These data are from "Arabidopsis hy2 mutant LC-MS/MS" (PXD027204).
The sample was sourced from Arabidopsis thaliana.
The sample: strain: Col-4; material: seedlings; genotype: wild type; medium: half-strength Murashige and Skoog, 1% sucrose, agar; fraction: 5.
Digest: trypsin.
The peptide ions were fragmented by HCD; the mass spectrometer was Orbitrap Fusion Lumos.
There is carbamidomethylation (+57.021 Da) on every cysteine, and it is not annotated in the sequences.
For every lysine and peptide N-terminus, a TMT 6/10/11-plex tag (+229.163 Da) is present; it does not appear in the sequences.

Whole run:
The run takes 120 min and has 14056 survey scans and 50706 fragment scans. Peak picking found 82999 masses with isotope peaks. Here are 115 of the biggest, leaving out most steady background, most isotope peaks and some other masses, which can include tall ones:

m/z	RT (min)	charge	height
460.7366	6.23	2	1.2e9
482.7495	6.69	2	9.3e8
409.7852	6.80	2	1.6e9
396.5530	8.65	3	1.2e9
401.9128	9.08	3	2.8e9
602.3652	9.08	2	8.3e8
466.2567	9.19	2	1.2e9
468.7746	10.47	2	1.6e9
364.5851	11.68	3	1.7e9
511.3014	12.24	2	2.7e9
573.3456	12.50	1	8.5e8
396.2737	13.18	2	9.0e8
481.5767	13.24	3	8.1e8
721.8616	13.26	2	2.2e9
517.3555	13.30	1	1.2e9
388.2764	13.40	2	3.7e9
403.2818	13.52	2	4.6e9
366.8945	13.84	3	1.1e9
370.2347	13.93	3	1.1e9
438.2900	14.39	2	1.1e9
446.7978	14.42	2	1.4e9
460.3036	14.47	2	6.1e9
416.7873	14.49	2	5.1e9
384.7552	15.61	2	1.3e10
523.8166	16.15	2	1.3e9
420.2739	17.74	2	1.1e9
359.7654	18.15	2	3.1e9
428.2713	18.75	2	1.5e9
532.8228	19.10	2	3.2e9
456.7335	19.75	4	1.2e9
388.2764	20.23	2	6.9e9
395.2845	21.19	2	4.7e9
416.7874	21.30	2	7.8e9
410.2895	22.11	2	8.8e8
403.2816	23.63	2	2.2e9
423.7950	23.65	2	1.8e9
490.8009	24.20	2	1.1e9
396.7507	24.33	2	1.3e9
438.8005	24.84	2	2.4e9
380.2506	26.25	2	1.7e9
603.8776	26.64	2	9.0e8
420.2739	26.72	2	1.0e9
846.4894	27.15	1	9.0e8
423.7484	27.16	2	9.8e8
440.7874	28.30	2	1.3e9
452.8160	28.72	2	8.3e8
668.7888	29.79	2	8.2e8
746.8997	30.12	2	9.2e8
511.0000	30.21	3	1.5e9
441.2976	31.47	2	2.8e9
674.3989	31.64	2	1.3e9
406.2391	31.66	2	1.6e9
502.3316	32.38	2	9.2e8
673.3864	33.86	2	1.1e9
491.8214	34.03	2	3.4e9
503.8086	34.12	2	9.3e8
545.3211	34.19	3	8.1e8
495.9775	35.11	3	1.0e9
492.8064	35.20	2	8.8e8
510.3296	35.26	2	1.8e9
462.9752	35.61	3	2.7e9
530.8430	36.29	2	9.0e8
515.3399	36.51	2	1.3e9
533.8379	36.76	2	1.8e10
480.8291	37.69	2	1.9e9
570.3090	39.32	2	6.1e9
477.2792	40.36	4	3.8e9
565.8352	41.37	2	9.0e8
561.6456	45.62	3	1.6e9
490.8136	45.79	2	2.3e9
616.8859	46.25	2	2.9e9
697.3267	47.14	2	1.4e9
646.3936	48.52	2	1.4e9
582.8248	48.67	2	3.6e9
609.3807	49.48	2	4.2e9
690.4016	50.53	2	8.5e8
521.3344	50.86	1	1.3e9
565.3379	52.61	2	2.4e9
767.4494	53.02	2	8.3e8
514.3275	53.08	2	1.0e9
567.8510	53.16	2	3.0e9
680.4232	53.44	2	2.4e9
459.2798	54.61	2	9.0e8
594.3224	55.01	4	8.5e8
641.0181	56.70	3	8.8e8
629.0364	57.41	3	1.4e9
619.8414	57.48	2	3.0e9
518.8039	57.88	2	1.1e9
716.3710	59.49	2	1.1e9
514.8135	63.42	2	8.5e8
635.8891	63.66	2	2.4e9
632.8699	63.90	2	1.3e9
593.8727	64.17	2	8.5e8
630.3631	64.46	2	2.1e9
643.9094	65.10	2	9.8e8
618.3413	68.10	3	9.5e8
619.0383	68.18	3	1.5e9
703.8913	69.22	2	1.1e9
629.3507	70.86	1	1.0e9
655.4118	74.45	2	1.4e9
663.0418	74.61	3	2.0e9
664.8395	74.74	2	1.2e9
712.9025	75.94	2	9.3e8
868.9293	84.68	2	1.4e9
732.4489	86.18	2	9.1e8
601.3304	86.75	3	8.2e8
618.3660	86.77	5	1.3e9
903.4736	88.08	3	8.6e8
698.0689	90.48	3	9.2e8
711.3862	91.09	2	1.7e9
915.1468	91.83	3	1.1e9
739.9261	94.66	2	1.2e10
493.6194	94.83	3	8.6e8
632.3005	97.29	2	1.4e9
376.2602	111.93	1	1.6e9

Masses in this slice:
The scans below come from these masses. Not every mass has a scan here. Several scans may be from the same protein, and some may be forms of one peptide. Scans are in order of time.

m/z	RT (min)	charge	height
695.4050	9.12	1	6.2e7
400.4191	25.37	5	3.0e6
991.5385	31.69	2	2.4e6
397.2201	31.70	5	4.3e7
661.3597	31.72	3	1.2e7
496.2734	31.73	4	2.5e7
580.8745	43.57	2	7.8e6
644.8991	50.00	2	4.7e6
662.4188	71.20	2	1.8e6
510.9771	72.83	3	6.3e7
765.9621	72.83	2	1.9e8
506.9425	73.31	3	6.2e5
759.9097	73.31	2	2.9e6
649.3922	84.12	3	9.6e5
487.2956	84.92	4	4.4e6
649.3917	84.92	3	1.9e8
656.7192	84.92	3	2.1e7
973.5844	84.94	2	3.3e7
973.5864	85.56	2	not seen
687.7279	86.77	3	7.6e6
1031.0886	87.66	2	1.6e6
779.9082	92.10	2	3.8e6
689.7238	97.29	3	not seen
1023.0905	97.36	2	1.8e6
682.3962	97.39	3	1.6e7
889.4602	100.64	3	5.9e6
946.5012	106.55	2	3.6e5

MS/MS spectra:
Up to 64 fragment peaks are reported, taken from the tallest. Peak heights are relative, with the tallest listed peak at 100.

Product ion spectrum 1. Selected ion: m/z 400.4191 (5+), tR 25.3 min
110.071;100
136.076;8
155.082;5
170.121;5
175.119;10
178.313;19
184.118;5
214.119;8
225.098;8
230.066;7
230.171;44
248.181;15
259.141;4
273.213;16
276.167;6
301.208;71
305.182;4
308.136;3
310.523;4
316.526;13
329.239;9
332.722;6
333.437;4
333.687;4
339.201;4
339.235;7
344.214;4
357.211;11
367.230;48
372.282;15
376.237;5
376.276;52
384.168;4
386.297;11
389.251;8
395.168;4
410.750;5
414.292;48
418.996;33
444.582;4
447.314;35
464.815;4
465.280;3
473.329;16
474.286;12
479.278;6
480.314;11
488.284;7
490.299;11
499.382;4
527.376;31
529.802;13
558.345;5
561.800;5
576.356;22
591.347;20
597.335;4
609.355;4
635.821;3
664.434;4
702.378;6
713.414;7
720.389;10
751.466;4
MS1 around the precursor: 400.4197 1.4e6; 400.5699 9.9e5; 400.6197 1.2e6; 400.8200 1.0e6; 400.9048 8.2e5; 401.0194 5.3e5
Sequence: ALLHSSHM(ox)YHEAK (prob. 0.99)
Source protein: Dihydrolipoyl dehydrogenase 1, mitochondrial (LPD1, Q9M5K3) (or a close relative)
Fragment ions: 376.276 y1 | 447.314 y2 | 576.356 y3 | 713.414 y4 | 357.211 y4++ | 301.208 b1 | 414.292 b2 | 527.376 b3 | 664.434 b4 | 332.722 b4++ | 751.466 b5 | 376.237 b5++ | 488.284 b7++ | 561.800 b8++ | 558.345 y3-H2O | 367.230 b5-H2O++ | 410.750 b6-H2O++ | 479.278 b7-H2O++ | 273.213 a1 | 386.297 a2 | 499.382 a3 | 225.098 internal HS | 110.071 immonium H | 136.076 immonium Y | 230.171 cleaved tag

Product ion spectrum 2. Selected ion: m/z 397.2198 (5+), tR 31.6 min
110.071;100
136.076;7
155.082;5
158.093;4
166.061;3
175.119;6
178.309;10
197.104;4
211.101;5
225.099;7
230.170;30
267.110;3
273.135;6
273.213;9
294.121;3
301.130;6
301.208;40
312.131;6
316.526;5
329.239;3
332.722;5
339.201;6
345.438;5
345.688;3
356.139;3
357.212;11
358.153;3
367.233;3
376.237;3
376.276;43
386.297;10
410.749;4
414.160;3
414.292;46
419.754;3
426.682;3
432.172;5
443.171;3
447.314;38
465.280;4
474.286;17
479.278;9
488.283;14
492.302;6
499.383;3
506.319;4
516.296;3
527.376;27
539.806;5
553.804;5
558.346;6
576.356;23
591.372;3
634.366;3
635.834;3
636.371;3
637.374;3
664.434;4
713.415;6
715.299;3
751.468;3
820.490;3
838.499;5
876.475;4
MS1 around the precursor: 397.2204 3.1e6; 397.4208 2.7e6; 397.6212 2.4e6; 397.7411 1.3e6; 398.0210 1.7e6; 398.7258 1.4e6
Against scan 1, the neutral mass is about 16.00 Da lighter. Shared peaks include that scan's b5, b5++, b7++, y1, y2, y3, y4 and y4++. Shifted by that mass, divided by the ion's charge: that scan's b8++ to 553.804.
Sequence: ALLHSSHMYHEAK (prob. 0.99)
Source protein: Dihydrolipoyl dehydrogenase 1, mitochondrial (LPD1, Q9M5K3) (or a close relative)
Fragment ions: 376.276 y1 | 447.314 y2 | 576.356 y3 | 713.415 y4 | 357.212 y4++ | 876.475 y5 | 301.208 b1 | 414.292 b2 | 527.376 b3 | 664.434 b4 | 332.722 b4++ | 751.468 b5 | 376.237 b5++ | 838.499 b6 | 419.754 b6++ | 488.283 b7++ | 553.804 b8++ | 558.346 y3-H2O | 367.233 b5-H2O++ | 820.490 b6-H2O | 410.749 b6-H2O++ | 479.278 b7-H2O++ | 273.213 a1 | 386.297 a2 | 499.383 a3 | 197.104 internal HS-CO | 225.099 internal HS | 267.110 internal HE | 273.135 internal YH-CO | 294.121 internal HSS-H2O | 301.130 internal YH | 312.131 internal HSS | 356.139 internal SHM | 432.172 internal HMY | 443.171 internal SSHM | 110.071 immonium H | 136.076 immonium Y | 230.170 cleaved tag

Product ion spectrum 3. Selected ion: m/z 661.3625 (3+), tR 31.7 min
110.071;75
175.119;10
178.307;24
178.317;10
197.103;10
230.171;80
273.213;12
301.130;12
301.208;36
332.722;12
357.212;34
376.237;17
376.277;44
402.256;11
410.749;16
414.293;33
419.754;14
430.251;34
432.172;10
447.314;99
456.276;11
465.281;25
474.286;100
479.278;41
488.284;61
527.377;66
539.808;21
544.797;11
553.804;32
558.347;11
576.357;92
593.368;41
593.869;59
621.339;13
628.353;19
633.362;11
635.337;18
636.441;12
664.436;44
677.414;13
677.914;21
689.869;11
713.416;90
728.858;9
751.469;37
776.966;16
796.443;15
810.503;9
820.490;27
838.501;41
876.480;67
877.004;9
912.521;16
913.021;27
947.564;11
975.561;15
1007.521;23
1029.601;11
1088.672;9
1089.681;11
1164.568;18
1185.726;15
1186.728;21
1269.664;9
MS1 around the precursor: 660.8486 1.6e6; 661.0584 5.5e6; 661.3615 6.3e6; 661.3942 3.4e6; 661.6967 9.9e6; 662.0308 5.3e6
The same neutral mass as scan 2, at another charge and at about the same time. Recurring here: that scan's b7++, b8++, y1, y2, y3, y4, y4++ and y5.
Sequence: ALLHSSHMYHEAK (prob. 0.99)
Source protein: Dihydrolipoyl dehydrogenase 1, mitochondrial (LPD1, Q9M5K3) (or a close relative)
Fragment ions: 376.277 y1 | 447.314 y2 | 576.357 y3 | 713.416 y4 | 357.212 y4++ | 876.480 y5 | 1007.521 y6 | 301.208 b1 | 414.293 b2 | 527.377 b3 | 664.436 b4 | 332.722 b4++ | 751.469 b5 | 376.237 b5++ | 838.501 b6 | 419.754 b6++ | 975.561 b7 | 488.284 b7++ | 553.804 b8++ | 1269.664 b9 | 635.337 b9++ | 558.347 y3-H2O | 820.490 b6-H2O | 410.749 b6-H2O++ | 479.278 b7-H2O++ | 544.797 b8-H2O++ | 273.213 a1 | 636.441 a4 | 810.503 a6 | 947.564 a7 | 301.130 internal YH | 432.172 internal HMY | 110.071 immonium H | 230.171 cleaved tag
Apparently also in the isolation window: AEPTPAPPKEEK, 3+, precursor 661.06. Ions: 430.251 b2 | 628.353 b4 | 796.443 b6 | 1088.672 y5 | 1185.726 y6

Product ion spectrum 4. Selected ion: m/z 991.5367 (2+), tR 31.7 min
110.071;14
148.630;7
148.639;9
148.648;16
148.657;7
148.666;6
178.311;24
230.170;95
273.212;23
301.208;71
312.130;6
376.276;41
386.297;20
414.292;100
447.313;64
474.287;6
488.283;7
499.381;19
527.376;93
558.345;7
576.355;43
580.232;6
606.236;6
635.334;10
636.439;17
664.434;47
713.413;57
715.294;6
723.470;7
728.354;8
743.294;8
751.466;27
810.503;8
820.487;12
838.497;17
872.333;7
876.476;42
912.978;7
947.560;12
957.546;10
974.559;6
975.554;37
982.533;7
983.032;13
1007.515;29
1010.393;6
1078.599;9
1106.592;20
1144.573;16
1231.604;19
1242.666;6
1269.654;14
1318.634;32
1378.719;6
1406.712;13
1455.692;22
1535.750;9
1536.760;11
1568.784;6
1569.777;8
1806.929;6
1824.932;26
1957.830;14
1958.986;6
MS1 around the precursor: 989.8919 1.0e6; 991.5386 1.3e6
Same neutral mass as scan 2, in a different charge state and at about the same time. Shared peaks include scan 2's b5, b6, b7++, y1, y2, y3, y4 and y5.
Sequence: ALLHSSHMYHEAK (prob. 0.99)
Source protein: Dihydrolipoyl dehydrogenase 1, mitochondrial (LPD1, Q9M5K3) (or a close relative)
Fragment ions: 376.276 y1 | 447.313 y2 | 576.355 y3 | 713.413 y4 | 876.476 y5 | 1007.515 y6 | 1144.573 y7 | 1231.604 y8 | 1318.634 y9 | 1455.692 y10 | 728.354 y10++ | 1568.784 y11 | 301.208 b1 | 414.292 b2 | 527.376 b3 | 664.434 b4 | 751.466 b5 | 838.497 b6 | 975.554 b7 | 488.283 b7++ | 1106.592 b8 | 1269.654 b9 | 635.334 b9++ | 1406.712 b10 | 1535.750 b11 | 558.345 y3-H2O | 820.487 b6-H2O | 957.546 b7-H2O | 273.212 a1 | 386.297 a2 | 499.381 a3 | 636.439 a4 | 723.470 a5 | 810.503 a6 | 947.560 a7 | 1078.599 a8 | 1378.719 a10 | 982.533 precursor-H2O++ | 983.032 precursor-NH3++ | 312.130 internal HSS | 110.071 immonium H | 230.170 cleaved tag | 1536.760 b11 iso1 | 1569.777 y11 iso1

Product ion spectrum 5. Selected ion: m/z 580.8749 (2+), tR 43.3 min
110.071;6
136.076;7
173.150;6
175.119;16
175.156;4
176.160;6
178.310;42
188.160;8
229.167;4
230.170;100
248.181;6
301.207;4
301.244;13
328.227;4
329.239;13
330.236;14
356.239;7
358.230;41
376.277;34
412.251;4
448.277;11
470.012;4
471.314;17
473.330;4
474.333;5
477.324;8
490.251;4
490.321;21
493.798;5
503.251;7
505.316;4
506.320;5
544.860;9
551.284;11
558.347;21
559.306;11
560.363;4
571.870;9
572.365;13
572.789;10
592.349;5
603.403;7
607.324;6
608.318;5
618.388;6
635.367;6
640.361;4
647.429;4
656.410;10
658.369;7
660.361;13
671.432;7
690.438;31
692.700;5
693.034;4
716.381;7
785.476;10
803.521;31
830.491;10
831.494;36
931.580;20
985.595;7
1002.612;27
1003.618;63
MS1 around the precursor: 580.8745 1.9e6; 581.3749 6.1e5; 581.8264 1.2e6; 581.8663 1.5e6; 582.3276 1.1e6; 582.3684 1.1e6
Sequence: QLTVGGK (prob. 0.25)
Source protein: Ras-related protein RABC2a (RABC2A, O49841), if the peptide is right
Fragment ions: 376.277 y1 | 490.321 y3 | 690.438 y5 | 803.521 y6 | 358.230 b1 | 471.314 b2 | 572.365 b3 | 671.432 b4 | 785.476 b6 | 330.236 a1 | 571.870 precursor-H2O++ | 230.170 cleaved tag

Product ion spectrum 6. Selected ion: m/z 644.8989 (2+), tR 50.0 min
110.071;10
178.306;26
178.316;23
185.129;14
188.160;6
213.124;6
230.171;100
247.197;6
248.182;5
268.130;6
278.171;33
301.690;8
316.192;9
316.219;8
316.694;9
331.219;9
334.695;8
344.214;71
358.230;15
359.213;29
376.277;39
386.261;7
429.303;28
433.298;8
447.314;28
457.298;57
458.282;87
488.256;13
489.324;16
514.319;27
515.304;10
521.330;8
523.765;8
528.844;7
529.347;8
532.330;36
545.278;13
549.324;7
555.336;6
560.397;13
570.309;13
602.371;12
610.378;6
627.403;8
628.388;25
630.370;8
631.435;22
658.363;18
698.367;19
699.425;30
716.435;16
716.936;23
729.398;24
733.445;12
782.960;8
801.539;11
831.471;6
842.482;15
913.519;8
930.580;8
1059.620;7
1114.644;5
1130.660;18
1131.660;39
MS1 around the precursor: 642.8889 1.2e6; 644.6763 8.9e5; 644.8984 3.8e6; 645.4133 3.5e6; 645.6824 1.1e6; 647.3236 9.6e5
Sequence: EEGIALAK (prob. 0.99)
Source protein: Ras-related protein RABC2a (RABC2A, O49841)
Fragment ions: 376.277 y1 | 447.314 y2 | 560.397 y3 | 631.435 y4 | 316.219 y4++ | 801.539 y6 | 930.580 y7 | 359.213 b1 | 488.256 b2 | 545.278 b3 | 658.363 b4 | 729.398 b5 | 842.482 b6 | 913.519 b7 | 429.303 y2-H2O | 331.219 a1 | 630.370 a4 | 230.171 cleaved tag

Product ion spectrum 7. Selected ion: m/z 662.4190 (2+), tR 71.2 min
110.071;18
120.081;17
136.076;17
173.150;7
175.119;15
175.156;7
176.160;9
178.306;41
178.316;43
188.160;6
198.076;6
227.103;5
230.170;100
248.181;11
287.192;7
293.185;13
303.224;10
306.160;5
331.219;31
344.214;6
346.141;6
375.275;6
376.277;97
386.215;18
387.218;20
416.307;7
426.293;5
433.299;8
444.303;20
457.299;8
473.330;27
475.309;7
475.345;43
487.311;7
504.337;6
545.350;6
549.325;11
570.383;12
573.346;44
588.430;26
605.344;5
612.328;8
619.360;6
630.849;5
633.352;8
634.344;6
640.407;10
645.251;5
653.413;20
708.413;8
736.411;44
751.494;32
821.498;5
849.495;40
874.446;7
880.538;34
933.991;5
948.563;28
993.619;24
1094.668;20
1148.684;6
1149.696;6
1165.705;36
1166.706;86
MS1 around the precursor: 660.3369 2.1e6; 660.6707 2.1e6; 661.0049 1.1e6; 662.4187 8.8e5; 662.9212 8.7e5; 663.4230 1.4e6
Sequence: TIEYLVK (prob. 0.99)
Source protein: Signal recognition particle 43 kDa protein, chloroplastic (CAO, O22265)
Fragment ions: 376.277 y1 | 475.345 y2 | 588.430 y3 | 751.494 y4 | 880.538 y5 | 993.619 y6 | 331.219 b1 | 444.303 b2 | 573.346 b3 | 736.411 b4 | 849.495 b5 | 948.563 b6 | 426.293 b2-H2O | 303.224 a1 | 416.307 a2 | 545.350 a3 | 708.413 a4 | 821.498 a5 | 653.413 precursor-H2O++ | 136.076 immonium Y | 230.170 cleaved tag

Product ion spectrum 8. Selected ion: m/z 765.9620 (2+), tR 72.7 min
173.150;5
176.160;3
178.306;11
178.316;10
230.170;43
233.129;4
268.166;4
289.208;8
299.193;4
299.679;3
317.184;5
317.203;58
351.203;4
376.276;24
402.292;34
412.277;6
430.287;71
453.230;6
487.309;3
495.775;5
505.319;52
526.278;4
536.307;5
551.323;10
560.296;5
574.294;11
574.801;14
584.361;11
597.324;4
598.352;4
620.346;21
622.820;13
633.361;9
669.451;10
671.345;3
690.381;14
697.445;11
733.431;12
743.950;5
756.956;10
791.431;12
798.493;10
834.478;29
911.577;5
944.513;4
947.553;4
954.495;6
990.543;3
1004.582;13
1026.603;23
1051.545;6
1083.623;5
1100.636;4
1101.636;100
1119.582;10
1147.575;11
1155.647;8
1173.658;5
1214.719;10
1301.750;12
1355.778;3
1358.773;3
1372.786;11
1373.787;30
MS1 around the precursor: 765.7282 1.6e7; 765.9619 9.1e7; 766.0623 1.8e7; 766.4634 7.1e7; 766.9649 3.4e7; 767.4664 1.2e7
Sequence: SLPGITIDEK (prob. 0.99)
Source protein: Dihydrolipoyl dehydrogenase 1, mitochondrial (LPD1, Q9M5K3) (or a close relative)
Fragment ions: 376.276 y1 | 505.319 y2 | 620.346 y3 | 733.431 y4 | 834.478 y5 | 1004.582 y7 | 1101.636 y8 | 551.323 y8++ | 1214.719 y9 | 317.203 b1 | 430.287 b2 | 584.361 b4 | 697.445 b5 | 798.493 b6 | 911.577 b7 | 1026.603 b8 | 1155.647 b9 | 487.309 y2-H2O | 1083.623 y8-H2O | 412.277 b2-H2O | 289.208 a1 | 402.292 a2 | 669.451 a5 | 756.956 precursor-H2O++ | 268.166 internal LPG | 597.324 internal PGITID | 230.170 cleaved tag

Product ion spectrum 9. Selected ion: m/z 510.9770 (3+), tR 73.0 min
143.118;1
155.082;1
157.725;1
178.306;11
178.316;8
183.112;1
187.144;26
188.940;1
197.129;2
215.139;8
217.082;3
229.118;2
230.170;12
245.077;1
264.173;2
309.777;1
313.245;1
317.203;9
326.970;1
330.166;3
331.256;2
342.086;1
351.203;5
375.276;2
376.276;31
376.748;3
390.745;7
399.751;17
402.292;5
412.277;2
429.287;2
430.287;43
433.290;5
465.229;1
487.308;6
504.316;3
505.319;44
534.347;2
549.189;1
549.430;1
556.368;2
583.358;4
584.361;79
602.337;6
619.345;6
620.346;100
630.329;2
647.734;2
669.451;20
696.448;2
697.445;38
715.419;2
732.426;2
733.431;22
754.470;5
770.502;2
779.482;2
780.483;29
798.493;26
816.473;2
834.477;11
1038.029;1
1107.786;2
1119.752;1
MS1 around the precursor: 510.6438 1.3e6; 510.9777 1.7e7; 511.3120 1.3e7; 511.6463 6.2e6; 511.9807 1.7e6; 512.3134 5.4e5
Same neutral mass as scan 8, in a different charge state and at about the same time. Recurring here: that scan's b4, b5, b6, y1, y2, y3, y4 and y5.
Sequence: SLPGITIDEK (prob. 0.99)
Source protein: Dihydrolipoyl dehydrogenase 1, mitochondrial (LPD1, Q9M5K3) (or a close relative)
Fragment ions: 376.276 y1 | 505.319 y2 | 620.346 y3 | 733.431 y4 | 834.477 y5 | 317.203 b1 | 430.287 b2 | 584.361 b4 | 697.445 b5 | 798.493 b6 | 487.308 y2-H2O | 602.337 y3-H2O | 715.419 y4-H2O | 816.473 y5-H2O | 412.277 b2-H2O | 780.483 b6-H2O | 402.292 a2 | 556.368 a4 | 669.451 a5 | 770.502 a6 | 155.082 internal PG | 187.144 internal IT-CO | 197.129 internal IT-H2O | 215.139 internal IT | 217.082 internal DE-CO | 229.118 internal ID | 245.077 internal DE | 330.166 internal TID | 230.170 cleaved tag

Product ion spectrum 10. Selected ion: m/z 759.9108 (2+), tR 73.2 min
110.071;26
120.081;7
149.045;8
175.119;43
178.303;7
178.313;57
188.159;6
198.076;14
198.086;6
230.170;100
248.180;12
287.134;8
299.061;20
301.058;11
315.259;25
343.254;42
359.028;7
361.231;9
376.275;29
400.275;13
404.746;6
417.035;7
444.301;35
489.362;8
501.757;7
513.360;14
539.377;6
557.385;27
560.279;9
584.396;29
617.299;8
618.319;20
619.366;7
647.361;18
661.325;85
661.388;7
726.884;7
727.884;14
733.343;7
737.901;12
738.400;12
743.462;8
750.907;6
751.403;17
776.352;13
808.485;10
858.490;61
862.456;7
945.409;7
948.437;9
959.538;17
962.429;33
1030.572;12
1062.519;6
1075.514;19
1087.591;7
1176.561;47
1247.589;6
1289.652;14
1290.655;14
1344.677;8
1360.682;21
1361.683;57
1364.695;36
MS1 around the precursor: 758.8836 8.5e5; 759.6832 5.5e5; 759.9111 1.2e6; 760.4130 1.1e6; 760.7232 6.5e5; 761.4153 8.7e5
Sequence: LTIWDTAGQER (prob. 0.99)
Source protein: Ras-related protein RABC2a (RABC2A, O49841)
Fragment ions: 175.119 y1 | 560.279 y5 | 661.325 y6 | 776.352 y7 | 962.429 y8 | 1075.514 y9 | 1176.561 y10 | 343.254 b1 | 444.301 b2 | 557.385 b3 | 743.462 b4 | 858.490 b5 | 959.538 b6 | 1030.572 b7 | 1087.591 b8 | 287.134 y2-NH3 | 945.409 y8-NH3 | 539.377 b3-H2O | 315.259 a1 | 750.907 precursor-H2O++ | 230.170 cleaved tag

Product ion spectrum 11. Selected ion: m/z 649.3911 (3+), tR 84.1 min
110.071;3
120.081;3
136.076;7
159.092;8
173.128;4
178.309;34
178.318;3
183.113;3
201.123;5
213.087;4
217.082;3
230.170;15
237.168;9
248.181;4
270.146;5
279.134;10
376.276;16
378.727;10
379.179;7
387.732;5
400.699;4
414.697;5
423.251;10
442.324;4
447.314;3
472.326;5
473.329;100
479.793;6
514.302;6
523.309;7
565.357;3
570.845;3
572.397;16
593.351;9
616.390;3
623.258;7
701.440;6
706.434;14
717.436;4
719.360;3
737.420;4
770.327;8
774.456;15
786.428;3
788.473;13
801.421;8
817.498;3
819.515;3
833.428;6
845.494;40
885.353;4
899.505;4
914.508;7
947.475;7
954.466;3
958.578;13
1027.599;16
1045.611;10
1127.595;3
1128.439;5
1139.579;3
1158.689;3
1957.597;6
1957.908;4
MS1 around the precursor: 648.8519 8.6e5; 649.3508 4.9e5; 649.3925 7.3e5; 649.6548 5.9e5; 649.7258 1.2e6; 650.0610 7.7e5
Sequence: IVSSTGALSLSEVPK (prob. 0.99)
Source protein: Dihydrolipoyl dehydrogenase 1, mitochondrial (LPD1, Q9M5K3)
Fragment ions: 376.276 y1 | 473.329 y2 | 237.168 y2++ | 572.397 y3 | 701.440 y4 | 788.473 y5 | 442.324 b2 | 616.390 b4 | 717.436 b5 | 774.456 b6 | 845.494 b7 | 958.578 b8 | 1045.611 b9 | 1158.689 b10 | 1027.599 b9-H2O | 817.498 a7 | 173.128 internal LS-CO | 183.113 internal LS-H2O | 201.123 internal LS | 217.082 internal SE | 230.170 cleaved tag

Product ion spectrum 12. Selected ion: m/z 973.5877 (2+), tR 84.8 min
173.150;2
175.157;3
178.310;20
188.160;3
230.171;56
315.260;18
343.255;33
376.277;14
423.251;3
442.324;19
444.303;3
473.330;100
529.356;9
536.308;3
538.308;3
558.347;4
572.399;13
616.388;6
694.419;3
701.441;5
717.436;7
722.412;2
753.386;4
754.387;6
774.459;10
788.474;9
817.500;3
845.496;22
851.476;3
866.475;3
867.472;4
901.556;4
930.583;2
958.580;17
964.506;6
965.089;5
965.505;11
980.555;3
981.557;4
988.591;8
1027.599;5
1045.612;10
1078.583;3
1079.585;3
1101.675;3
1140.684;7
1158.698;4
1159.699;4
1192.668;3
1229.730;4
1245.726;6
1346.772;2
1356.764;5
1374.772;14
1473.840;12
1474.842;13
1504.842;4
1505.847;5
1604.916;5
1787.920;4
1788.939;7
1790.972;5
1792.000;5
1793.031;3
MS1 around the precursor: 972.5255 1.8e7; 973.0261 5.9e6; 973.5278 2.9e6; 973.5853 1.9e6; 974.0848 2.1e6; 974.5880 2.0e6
Same neutral mass as scan 11, at another charge. The peaks in common include that scan's b8, b9, b10, y1, y2, y3, y4 and y5.
Sequence: IVSSTGALSLSEVPK (prob. 0.99)
Source protein: Dihydrolipoyl dehydrogenase 1, mitochondrial (LPD1, Q9M5K3)
Fragment ions: 376.277 y1 | 473.330 y2 | 572.399 y3 | 701.441 y4 | 788.474 y5 | 901.556 y6 | 988.591 y7 | 1101.675 y8 | 1229.730 y10 | 1504.842 y13 | 343.255 b1 | 442.324 b2 | 529.356 b3 | 616.388 b4 | 717.436 b5 | 774.459 b6 | 845.496 b7 | 958.580 b8 | 1045.612 b9 | 1158.698 b10 | 1245.726 b11 | 1374.772 b12 | 1473.840 b13 | 1027.599 b9-H2O | 1140.684 b10-H2O | 1356.764 b12-H2O | 315.260 a1 | 817.500 a7 | 930.583 a8 | 1346.772 a12 | 230.171 cleaved tag | 1159.699 b10 iso1 | 1474.842 b13 iso1 | 1505.847 y13 iso1

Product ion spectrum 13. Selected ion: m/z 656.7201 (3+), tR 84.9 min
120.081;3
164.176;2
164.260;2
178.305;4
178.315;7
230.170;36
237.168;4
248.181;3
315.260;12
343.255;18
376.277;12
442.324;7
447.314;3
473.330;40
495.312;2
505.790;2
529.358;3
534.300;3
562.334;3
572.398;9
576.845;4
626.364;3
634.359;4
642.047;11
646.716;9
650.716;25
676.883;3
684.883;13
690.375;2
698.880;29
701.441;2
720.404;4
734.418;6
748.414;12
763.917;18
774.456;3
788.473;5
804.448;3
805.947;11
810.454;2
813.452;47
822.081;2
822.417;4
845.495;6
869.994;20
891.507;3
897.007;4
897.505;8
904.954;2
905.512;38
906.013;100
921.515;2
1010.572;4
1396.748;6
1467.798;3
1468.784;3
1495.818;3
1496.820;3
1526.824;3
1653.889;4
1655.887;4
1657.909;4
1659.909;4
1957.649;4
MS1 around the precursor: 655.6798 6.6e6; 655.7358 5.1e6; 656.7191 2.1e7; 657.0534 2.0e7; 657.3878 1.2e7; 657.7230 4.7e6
Compared with scan 12, this peptide measures about 21.98 Da heavier. Shared peaks include scan 12's b1, b2, b3, b6, b7, y1, y2 and y3. Moved by the same mass: scan 12's b12 to 1396.748, b13 to 1495.818, y5 to 810.454, y7 to 1010.572, y13 to 1526.824.
Sequence: IVSSTGALSLSEVPK with a sodium ion in place of a proton (+21.982 Da) (unlocalised) (prob. 0.90)
Source protein: Dihydrolipoyl dehydrogenase 1, mitochondrial (LPD1, Q9M5K3)
Fragment ions: 376.277 y1 | 473.330 y2 | 237.168 y2++ | 572.398 y3 | 810.454 y5 | 1010.572 y7 | 505.790 y7++ | 562.334 y8++ | 626.364 y10++ | 676.883 y11++ | 720.404 y12++ | 1526.824 y13 | 763.917 y13++ | 813.452 y14++ | 343.255 b1 | 442.324 b2 | 529.358 b3 | 774.456 b6 | 845.495 b7 | 1396.748 b12 | 1495.818 b13 | 804.448 y14-H2O++ | 315.260 a1 | 650.716 precursor-H2O+++ | 230.170 cleaved tag | 1496.820 b13 iso1

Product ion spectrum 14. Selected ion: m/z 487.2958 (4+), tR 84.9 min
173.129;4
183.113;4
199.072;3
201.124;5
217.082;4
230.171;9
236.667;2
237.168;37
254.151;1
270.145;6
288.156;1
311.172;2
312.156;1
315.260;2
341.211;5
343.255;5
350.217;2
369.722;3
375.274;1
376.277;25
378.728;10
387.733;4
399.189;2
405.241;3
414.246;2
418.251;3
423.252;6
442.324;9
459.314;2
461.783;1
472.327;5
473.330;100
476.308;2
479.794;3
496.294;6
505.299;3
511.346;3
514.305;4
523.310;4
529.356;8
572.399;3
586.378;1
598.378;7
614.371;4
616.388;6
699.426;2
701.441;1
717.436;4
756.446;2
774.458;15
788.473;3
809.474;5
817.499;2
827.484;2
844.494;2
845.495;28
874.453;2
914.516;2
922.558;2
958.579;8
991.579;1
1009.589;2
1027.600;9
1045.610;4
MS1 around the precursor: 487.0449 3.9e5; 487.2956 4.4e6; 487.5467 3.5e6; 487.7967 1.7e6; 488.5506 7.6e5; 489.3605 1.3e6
Same neutral mass as scan 11, in a different charge state. Shared peaks include that scan's b8, b9, y1, y2, y2++, y3, y4 and y5.
Sequence: IVSSTGALSLSEVPK (prob. 0.99)
Source protein: Dihydrolipoyl dehydrogenase 1, mitochondrial (LPD1, Q9M5K3)
Fragment ions: 376.277 y1 | 473.330 y2 | 237.168 y2++ | 572.399 y3 | 701.441 y4 | 788.473 y5 | 343.255 b1 | 442.324 b2 | 529.356 b3 | 616.388 b4 | 717.436 b5 | 774.458 b6 | 845.495 b7 | 958.579 b8 | 1045.610 b9 | 511.346 b3-H2O | 598.378 b4-H2O | 699.426 b5-H2O | 756.446 b6-H2O | 827.484 b7-H2O | 1027.600 b9-H2O | 315.260 a1 | 817.499 a7 | 173.129 internal LS-CO | 183.113 internal LS-H2O | 199.072 internal SE-H2O | 201.124 internal LS | 217.082 internal SE | 270.145 internal SLS-H2O | 288.156 internal SLS | 230.171 cleaved tag

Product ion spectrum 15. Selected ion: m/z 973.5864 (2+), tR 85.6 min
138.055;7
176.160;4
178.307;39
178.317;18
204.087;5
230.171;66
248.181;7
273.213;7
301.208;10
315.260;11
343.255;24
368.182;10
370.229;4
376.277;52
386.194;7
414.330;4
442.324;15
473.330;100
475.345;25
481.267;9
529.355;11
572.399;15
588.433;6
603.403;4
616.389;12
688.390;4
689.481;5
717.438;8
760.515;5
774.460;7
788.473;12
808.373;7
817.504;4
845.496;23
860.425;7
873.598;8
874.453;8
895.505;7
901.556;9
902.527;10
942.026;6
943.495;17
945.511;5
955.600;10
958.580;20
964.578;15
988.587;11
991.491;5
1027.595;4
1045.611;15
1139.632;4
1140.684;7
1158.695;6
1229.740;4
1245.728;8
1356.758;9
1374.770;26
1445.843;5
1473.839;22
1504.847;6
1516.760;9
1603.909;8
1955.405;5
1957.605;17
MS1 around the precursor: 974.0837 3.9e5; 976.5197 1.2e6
The same precursor as scan 12. The peaks in common include that scan's y1, y2, y3, y5, y6, y7, y10 and y13.
Sequence: IVSSTGALSLSEVPK (prob. 0.99)
Source protein: Dihydrolipoyl dehydrogenase 1, mitochondrial (LPD1, Q9M5K3)
Fragment ions: 376.277 y1 | 473.330 y2 | 572.399 y3 | 788.473 y5 | 901.556 y6 | 988.587 y7 | 1229.740 y10 | 1504.847 y13 | 1603.909 y14 | 343.255 b1 | 442.324 b2 | 529.355 b3 | 616.389 b4 | 717.438 b5 | 774.460 b6 | 845.496 b7 | 958.580 b8 | 1045.611 b9 | 1158.695 b10 | 1245.728 b11 | 1374.770 b12 | 1473.839 b13 | 1027.595 b9-H2O | 1140.684 b10-H2O | 1356.758 b12-H2O | 315.260 a1 | 414.330 a2 | 817.504 a7 | 1445.843 a13 | 964.578 precursor-H2O++ | 230.171 cleaved tag

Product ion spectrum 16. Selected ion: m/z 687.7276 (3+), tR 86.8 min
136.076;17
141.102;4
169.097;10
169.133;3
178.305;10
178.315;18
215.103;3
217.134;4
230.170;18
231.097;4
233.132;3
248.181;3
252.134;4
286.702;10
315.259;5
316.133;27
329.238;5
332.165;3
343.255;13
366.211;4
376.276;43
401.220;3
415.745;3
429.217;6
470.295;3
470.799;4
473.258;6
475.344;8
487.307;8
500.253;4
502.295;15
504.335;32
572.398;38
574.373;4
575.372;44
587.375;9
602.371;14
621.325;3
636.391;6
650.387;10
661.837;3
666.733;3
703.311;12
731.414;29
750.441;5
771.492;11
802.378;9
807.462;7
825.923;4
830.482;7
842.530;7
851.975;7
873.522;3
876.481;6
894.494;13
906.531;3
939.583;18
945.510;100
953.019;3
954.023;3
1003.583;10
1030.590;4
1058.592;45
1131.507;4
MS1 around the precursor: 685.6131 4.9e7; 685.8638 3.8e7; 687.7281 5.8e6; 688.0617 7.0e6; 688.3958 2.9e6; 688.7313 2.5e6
Sequence: VSSVEVDLPAM(ox)LAQK (prob. 0.99)
Source protein: Dihydrolipoyl dehydrogenase 1, mitochondrial (LPD1, Q9M5K3) (or a close relative)
Fragment ions: 376.276 y1 | 504.335 y2 | 575.372 y3 | 906.531 y6 | 1003.583 y7 | 502.295 y7++ | 329.238 b1 | 602.371 b4 | 731.414 b5 | 830.482 b6 | 945.510 b7 | 1058.592 b8 | 487.307 y2-NH3 | 771.492 y5-CH4SO | 842.530 y6-CH4SO | 939.583 y7-CH4SO | 470.295 y7-CH4SO++ | 574.373 a4 | 141.102 internal PA-CO | 169.097 internal PA | 215.103 internal VD | 316.133 internal PAM(ox) | 332.165 internal AM(ox)L | 429.217 internal LPAM(ox) | 500.253 internal PAM(ox)LA | 230.170 cleaved tag | 470.799 y7-CH4SO++ iso1
Apparently also in the isolation window: IPFYGSYTESDPVK, 3+, precursor 687.70. Ions: 475.344 y2 | 572.398 y3 | 587.375 b3 | 750.441 b4 | 807.462 b5 | 894.494 b6

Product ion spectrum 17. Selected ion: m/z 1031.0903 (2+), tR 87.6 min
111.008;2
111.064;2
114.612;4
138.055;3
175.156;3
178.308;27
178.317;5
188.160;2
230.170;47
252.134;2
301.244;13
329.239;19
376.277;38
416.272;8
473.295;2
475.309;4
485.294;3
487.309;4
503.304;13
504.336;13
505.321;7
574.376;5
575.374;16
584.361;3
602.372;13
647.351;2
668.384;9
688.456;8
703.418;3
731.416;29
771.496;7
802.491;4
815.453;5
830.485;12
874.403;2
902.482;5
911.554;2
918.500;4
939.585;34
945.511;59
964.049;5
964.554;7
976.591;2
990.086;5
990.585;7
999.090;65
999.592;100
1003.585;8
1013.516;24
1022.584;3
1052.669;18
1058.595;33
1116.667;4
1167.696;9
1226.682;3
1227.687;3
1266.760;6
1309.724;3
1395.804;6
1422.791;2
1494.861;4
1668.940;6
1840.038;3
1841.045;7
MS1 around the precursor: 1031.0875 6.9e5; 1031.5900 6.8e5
Same neutral mass as scan 16, at another charge. Shared peaks include scan 16's b5, b6, b7, b8, y1, y2, y3 and y7.
Sequence: VSSVEVDLPAM(ox)LAQK (prob. 0.99)
Source protein: Dihydrolipoyl dehydrogenase 1, mitochondrial (LPD1, Q9M5K3) (or a close relative)
Fragment ions: 376.277 y1 | 504.336 y2 | 575.374 y3 | 688.456 y4 | 1003.585 y7 | 1116.667 y8 | 329.239 b1 | 416.272 b2 | 503.304 b3 | 602.372 b4 | 731.416 b5 | 830.485 b6 | 945.511 b7 | 1058.595 b8 | 1226.682 b10 | 487.309 y2-NH3 | 771.496 y5-CH4SO | 939.585 y7-CH4SO | 1052.669 y8-CH4SO | 1167.696 y9-CH4SO | 1266.760 y10-CH4SO | 1395.804 y11-CH4SO | 1668.940 y14-CH4SO | 485.294 b3-H2O | 584.361 b4-H2O | 1309.724 b11-CH4SO | 301.244 a1 | 475.309 a3 | 574.376 a4 | 703.418 a5 | 802.491 a6 | 999.090 precursor-CH4SO++ | 1022.584 precursor-NH3++ | 230.170 cleaved tag | 999.592 precursor-CH4SO++ iso1 | 1227.687 b10 iso1

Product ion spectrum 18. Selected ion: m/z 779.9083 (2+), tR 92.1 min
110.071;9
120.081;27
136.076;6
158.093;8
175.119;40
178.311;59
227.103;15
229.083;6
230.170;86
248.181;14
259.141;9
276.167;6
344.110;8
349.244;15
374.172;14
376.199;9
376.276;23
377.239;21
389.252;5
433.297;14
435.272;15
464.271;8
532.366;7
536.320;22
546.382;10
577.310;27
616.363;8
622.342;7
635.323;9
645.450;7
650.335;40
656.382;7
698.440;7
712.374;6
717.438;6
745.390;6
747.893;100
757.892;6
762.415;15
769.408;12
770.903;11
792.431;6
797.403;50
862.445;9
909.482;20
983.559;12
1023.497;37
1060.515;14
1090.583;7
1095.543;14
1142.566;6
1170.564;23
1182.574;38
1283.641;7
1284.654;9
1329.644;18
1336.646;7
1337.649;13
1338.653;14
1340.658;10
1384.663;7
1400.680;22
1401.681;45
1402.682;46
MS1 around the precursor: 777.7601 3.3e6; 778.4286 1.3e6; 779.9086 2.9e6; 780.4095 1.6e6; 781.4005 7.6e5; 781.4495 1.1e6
Sequence: FSGEFPEFITR (prob. 0.99)
Source protein: Putative kinase-like protein TMKL1 (TMKL1, P33543)
Fragment ions: 175.119 y1 | 276.167 y2 | 389.252 y3 | 536.320 y4 | 762.415 y6 | 909.482 y7 | 1095.543 y9 | 1182.574 y10 | 377.239 b1 | 464.271 b2 | 650.335 b4 | 797.403 b5 | 1023.497 b7 | 1170.564 b8 | 1283.641 b9 | 158.093 y1-NH3 | 259.141 y2-NH3 | 745.390 y6-NH3 | 349.244 a1 | 622.342 a4 | 769.408 a5 | 1142.566 a8 | 770.903 precursor-H2O++ | 374.172 internal EFP | 120.081 immonium F | 230.170 cleaved tag | 1284.654 b9 iso1

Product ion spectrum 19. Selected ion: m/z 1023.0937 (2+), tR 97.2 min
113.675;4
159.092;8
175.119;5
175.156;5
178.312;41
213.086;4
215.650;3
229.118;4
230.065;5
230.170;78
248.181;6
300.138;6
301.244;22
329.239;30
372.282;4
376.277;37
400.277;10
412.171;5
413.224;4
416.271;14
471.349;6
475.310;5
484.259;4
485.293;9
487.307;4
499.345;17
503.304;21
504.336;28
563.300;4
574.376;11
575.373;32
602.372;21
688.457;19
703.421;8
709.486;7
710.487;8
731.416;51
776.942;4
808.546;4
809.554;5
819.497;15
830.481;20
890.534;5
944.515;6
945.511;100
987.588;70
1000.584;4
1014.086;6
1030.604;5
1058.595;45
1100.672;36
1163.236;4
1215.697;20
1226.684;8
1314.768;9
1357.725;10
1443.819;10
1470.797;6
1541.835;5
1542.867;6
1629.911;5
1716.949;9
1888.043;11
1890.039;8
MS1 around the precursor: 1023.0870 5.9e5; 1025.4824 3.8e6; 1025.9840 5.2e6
Relative to scan 16, this peptide measures about 15.99 Da lighter. Shared peaks include that scan's b4, b5, b6, b7, b8, y1, y2 and y3. Moved by the same mass: scan 16's y6 to 890.534, y7 to 987.588.
Sequence: VSSVEVDLPAMLAQK (prob. 0.99)
Source protein: Dihydrolipoyl dehydrogenase 1, mitochondrial (LPD1, Q9M5K3) (or a close relative)
Fragment ions: 376.277 y1 | 504.336 y2 | 575.373 y3 | 688.457 y4 | 819.497 y5 | 890.534 y6 | 987.588 y7 | 1100.672 y8 | 1215.697 y9 | 1314.768 y10 | 1443.819 y11 | 1542.867 y12 | 1629.911 y13 | 1716.949 y14 | 329.239 b1 | 416.271 b2 | 503.304 b3 | 602.372 b4 | 731.416 b5 | 830.481 b6 | 945.511 b7 | 1058.595 b8 | 1226.684 b10 | 1357.725 b11 | 1541.835 b13 | 487.307 y2-NH3 | 485.293 b3-H2O | 301.244 a1 | 475.310 a3 | 574.376 a4 | 703.421 a5 | 1030.604 a8 | 1014.086 precursor-H2O++ | 229.118 internal VE | 300.138 internal PAM | 413.224 internal LPAM | 484.259 internal PAMLA | 230.170 cleaved tag

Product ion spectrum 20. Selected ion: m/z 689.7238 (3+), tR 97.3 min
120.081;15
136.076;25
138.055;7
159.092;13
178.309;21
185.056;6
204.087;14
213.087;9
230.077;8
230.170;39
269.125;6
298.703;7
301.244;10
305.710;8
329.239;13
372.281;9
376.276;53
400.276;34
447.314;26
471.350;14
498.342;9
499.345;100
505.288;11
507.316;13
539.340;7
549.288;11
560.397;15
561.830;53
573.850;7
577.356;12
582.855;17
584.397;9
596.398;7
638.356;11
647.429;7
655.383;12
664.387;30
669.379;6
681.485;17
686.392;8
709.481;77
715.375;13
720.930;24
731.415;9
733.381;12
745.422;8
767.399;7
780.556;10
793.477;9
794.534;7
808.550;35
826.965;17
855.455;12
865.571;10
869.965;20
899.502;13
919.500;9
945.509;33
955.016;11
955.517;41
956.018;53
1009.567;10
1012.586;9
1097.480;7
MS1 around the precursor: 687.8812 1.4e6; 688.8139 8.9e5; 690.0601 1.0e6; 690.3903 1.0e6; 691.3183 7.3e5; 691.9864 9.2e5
Sequence: no confident match

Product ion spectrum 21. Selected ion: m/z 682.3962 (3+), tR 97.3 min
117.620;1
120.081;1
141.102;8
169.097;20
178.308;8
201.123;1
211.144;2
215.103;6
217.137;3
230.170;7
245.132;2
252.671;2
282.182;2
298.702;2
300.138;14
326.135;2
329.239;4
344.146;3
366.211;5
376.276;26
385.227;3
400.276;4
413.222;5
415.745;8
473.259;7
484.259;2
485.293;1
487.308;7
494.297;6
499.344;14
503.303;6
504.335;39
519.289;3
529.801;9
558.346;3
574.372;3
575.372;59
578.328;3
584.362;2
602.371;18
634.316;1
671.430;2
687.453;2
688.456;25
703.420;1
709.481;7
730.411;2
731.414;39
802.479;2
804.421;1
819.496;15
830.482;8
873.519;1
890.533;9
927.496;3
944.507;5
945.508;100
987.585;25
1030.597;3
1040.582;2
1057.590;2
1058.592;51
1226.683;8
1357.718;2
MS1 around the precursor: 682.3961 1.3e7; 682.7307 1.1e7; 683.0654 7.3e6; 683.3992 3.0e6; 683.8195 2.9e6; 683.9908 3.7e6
Same neutral mass as scan 19, in a different charge state and at about the same time. Shared peaks include scan 19's b11, y1, y2, y3, y4, y5, y6 and y7.
Sequence: VSSVEVDLPAMLAQK (prob. 0.99)
Source protein: Dihydrolipoyl dehydrogenase 1, mitochondrial (LPD1, Q9M5K3) (or a close relative)
Fragment ions: 376.276 y1 | 504.335 y2 | 252.671 y2++ | 575.372 y3 | 688.456 y4 | 819.496 y5 | 890.533 y6 | 987.585 y7 | 494.297 y7++ | 329.239 b1 | 503.303 b3 | 602.371 b4 | 731.414 b5 | 830.482 b6 | 945.508 b7 | 1058.592 b8 | 1226.683 b10 | 1357.718 b11 | 487.308 y2-NH3 | 558.346 y3-NH3 | 671.430 y4-NH3 | 485.293 b3-H2O | 584.362 b4-H2O | 927.496 b7-H2O | 1040.582 b8-H2O | 703.420 a5 | 1030.597 a8 | 141.102 internal PA-CO | 169.097 internal PA | 211.144 internal LP | 215.103 internal VD | 217.137 internal ML-CO | 245.132 internal ML | 282.182 internal LPA | 300.138 internal PAM | 326.135 internal EVD-H2O | 344.146 internal EVD | 413.222 internal LPAM | 484.259 internal PAMLA | 230.170 cleaved tag

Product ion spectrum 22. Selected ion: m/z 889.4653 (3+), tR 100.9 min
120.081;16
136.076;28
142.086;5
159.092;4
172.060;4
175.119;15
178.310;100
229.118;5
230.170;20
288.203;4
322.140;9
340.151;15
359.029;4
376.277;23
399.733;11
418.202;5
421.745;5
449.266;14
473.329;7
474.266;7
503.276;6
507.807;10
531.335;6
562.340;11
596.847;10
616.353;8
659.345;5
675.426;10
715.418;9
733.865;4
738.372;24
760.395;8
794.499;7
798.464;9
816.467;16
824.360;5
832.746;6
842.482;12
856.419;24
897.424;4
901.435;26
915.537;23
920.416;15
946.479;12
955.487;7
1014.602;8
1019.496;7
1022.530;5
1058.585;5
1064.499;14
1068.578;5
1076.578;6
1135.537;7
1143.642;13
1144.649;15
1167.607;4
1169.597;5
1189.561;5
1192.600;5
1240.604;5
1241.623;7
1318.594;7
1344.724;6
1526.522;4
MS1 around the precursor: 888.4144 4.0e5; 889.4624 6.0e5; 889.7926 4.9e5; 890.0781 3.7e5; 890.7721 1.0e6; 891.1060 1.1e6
Sequence: LGSEVTVVEFAGDIVPSM(ox)DGEIR isolated at M+1 (prob. 0.85)
Source protein: Dihydrolipoyl dehydrogenase 1, mitochondrial (LPD1, Q9M5K3)
Fragment ions: 175.119 y1 | 288.203 y2 | 474.266 y4 | 920.416 y8 | 1019.496 y9 | 616.353 b4 | 715.418 b5 | 816.467 b6 | 915.537 b7 | 1014.602 b8 | 1143.642 b9 | 856.419 y8-CH4SO | 955.487 y9-CH4SO | 798.464 b6-H2O | 120.081 immonium F | 230.170 cleaved tag | 1144.649 b9 iso1

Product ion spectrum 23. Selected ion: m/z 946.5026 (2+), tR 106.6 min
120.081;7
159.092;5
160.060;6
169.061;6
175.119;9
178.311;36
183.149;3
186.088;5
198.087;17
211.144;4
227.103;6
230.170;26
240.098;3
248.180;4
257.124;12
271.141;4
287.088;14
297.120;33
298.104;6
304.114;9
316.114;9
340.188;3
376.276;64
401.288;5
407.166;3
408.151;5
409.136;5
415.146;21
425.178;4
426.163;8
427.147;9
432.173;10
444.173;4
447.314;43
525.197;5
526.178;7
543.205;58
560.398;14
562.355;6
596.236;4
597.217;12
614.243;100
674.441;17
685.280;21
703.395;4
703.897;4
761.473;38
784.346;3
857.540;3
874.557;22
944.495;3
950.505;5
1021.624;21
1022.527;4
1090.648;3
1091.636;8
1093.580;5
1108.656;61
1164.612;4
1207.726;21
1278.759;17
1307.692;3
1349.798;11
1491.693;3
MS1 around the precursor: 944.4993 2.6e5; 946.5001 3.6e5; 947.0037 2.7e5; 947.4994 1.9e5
Sequence: not identified

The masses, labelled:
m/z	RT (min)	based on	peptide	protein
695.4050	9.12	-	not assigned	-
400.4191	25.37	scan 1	ALLHSSHM(ox)YHEAK	LPD1 (or a close relative)
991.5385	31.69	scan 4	ALLHSSHMYHEAK	LPD1 (or a close relative)
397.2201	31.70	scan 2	ALLHSSHMYHEAK	LPD1 (or a close relative)
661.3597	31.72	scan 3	ALLHSSHMYHEAK	LPD1 (or a close relative)
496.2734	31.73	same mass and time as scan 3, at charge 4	ALLHSSHMYHEAK	LPD1 (or a close relative)
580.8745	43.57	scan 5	QLTVGGK (only a guess)	RABC2A, if the peptide is right
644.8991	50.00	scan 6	EEGIALAK	RABC2A
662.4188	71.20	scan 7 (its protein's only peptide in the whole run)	TIEYLVK	CAO (rests on one peptide)
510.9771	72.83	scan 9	SLPGITIDEK	LPD1 (or a close relative)
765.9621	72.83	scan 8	SLPGITIDEK	LPD1 (or a close relative)
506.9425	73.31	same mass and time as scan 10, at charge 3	LTIWDTAGQER	RABC2A
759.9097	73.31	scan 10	LTIWDTAGQER	RABC2A
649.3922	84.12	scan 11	IVSSTGALSLSEVPK	LPD1
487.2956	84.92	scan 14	IVSSTGALSLSEVPK	LPD1
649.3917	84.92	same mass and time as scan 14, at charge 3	IVSSTGALSLSEVPK	LPD1
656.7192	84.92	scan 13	IVSSTGALSLSEVPK + a sodium ion in place of a proton (+21.982 Da) (site open)	LPD1
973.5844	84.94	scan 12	IVSSTGALSLSEVPK	LPD1
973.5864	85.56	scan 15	IVSSTGALSLSEVPK	LPD1
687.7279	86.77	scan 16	VSSVEVDLPAM(ox)LAQK	LPD1 (or a close relative)
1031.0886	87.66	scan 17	VSSVEVDLPAM(ox)LAQK	LPD1 (or a close relative)
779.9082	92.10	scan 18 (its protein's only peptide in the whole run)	FSGEFPEFITR	TMKL1 (rests on one peptide)
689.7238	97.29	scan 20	not assigned	-
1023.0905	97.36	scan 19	VSSVEVDLPAMLAQK	LPD1 (or a close relative)
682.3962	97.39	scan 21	VSSVEVDLPAMLAQK	LPD1 (or a close relative)
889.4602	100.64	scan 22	LGSEVTVVEFAGDIVPSM(ox)DGEIR isolated at M+1	LPD1
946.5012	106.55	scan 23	not assigned	-

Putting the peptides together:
- Scans 1, 2, 3, 4, 8, 9, 11, 12, 13, 14, 15, 16, 17, 19, 21 and 22: 5 peptides of Dihydrolipoyl dehydrogenase 1, mitochondrial (LPD1, Q9M5K3). These scans cover residues 92-104, 114-128, 190-199, 201-215 and 236-258 of its 507 residues. 3 of the peptides could also come from a close relative.
- Scans 6 and 10: 2 peptides of Ras-related protein RABC2a (RABC2A, O49841). These scans cover residues 63-73 and 140-147 of its 210 residues. Scan 5 may belong here too.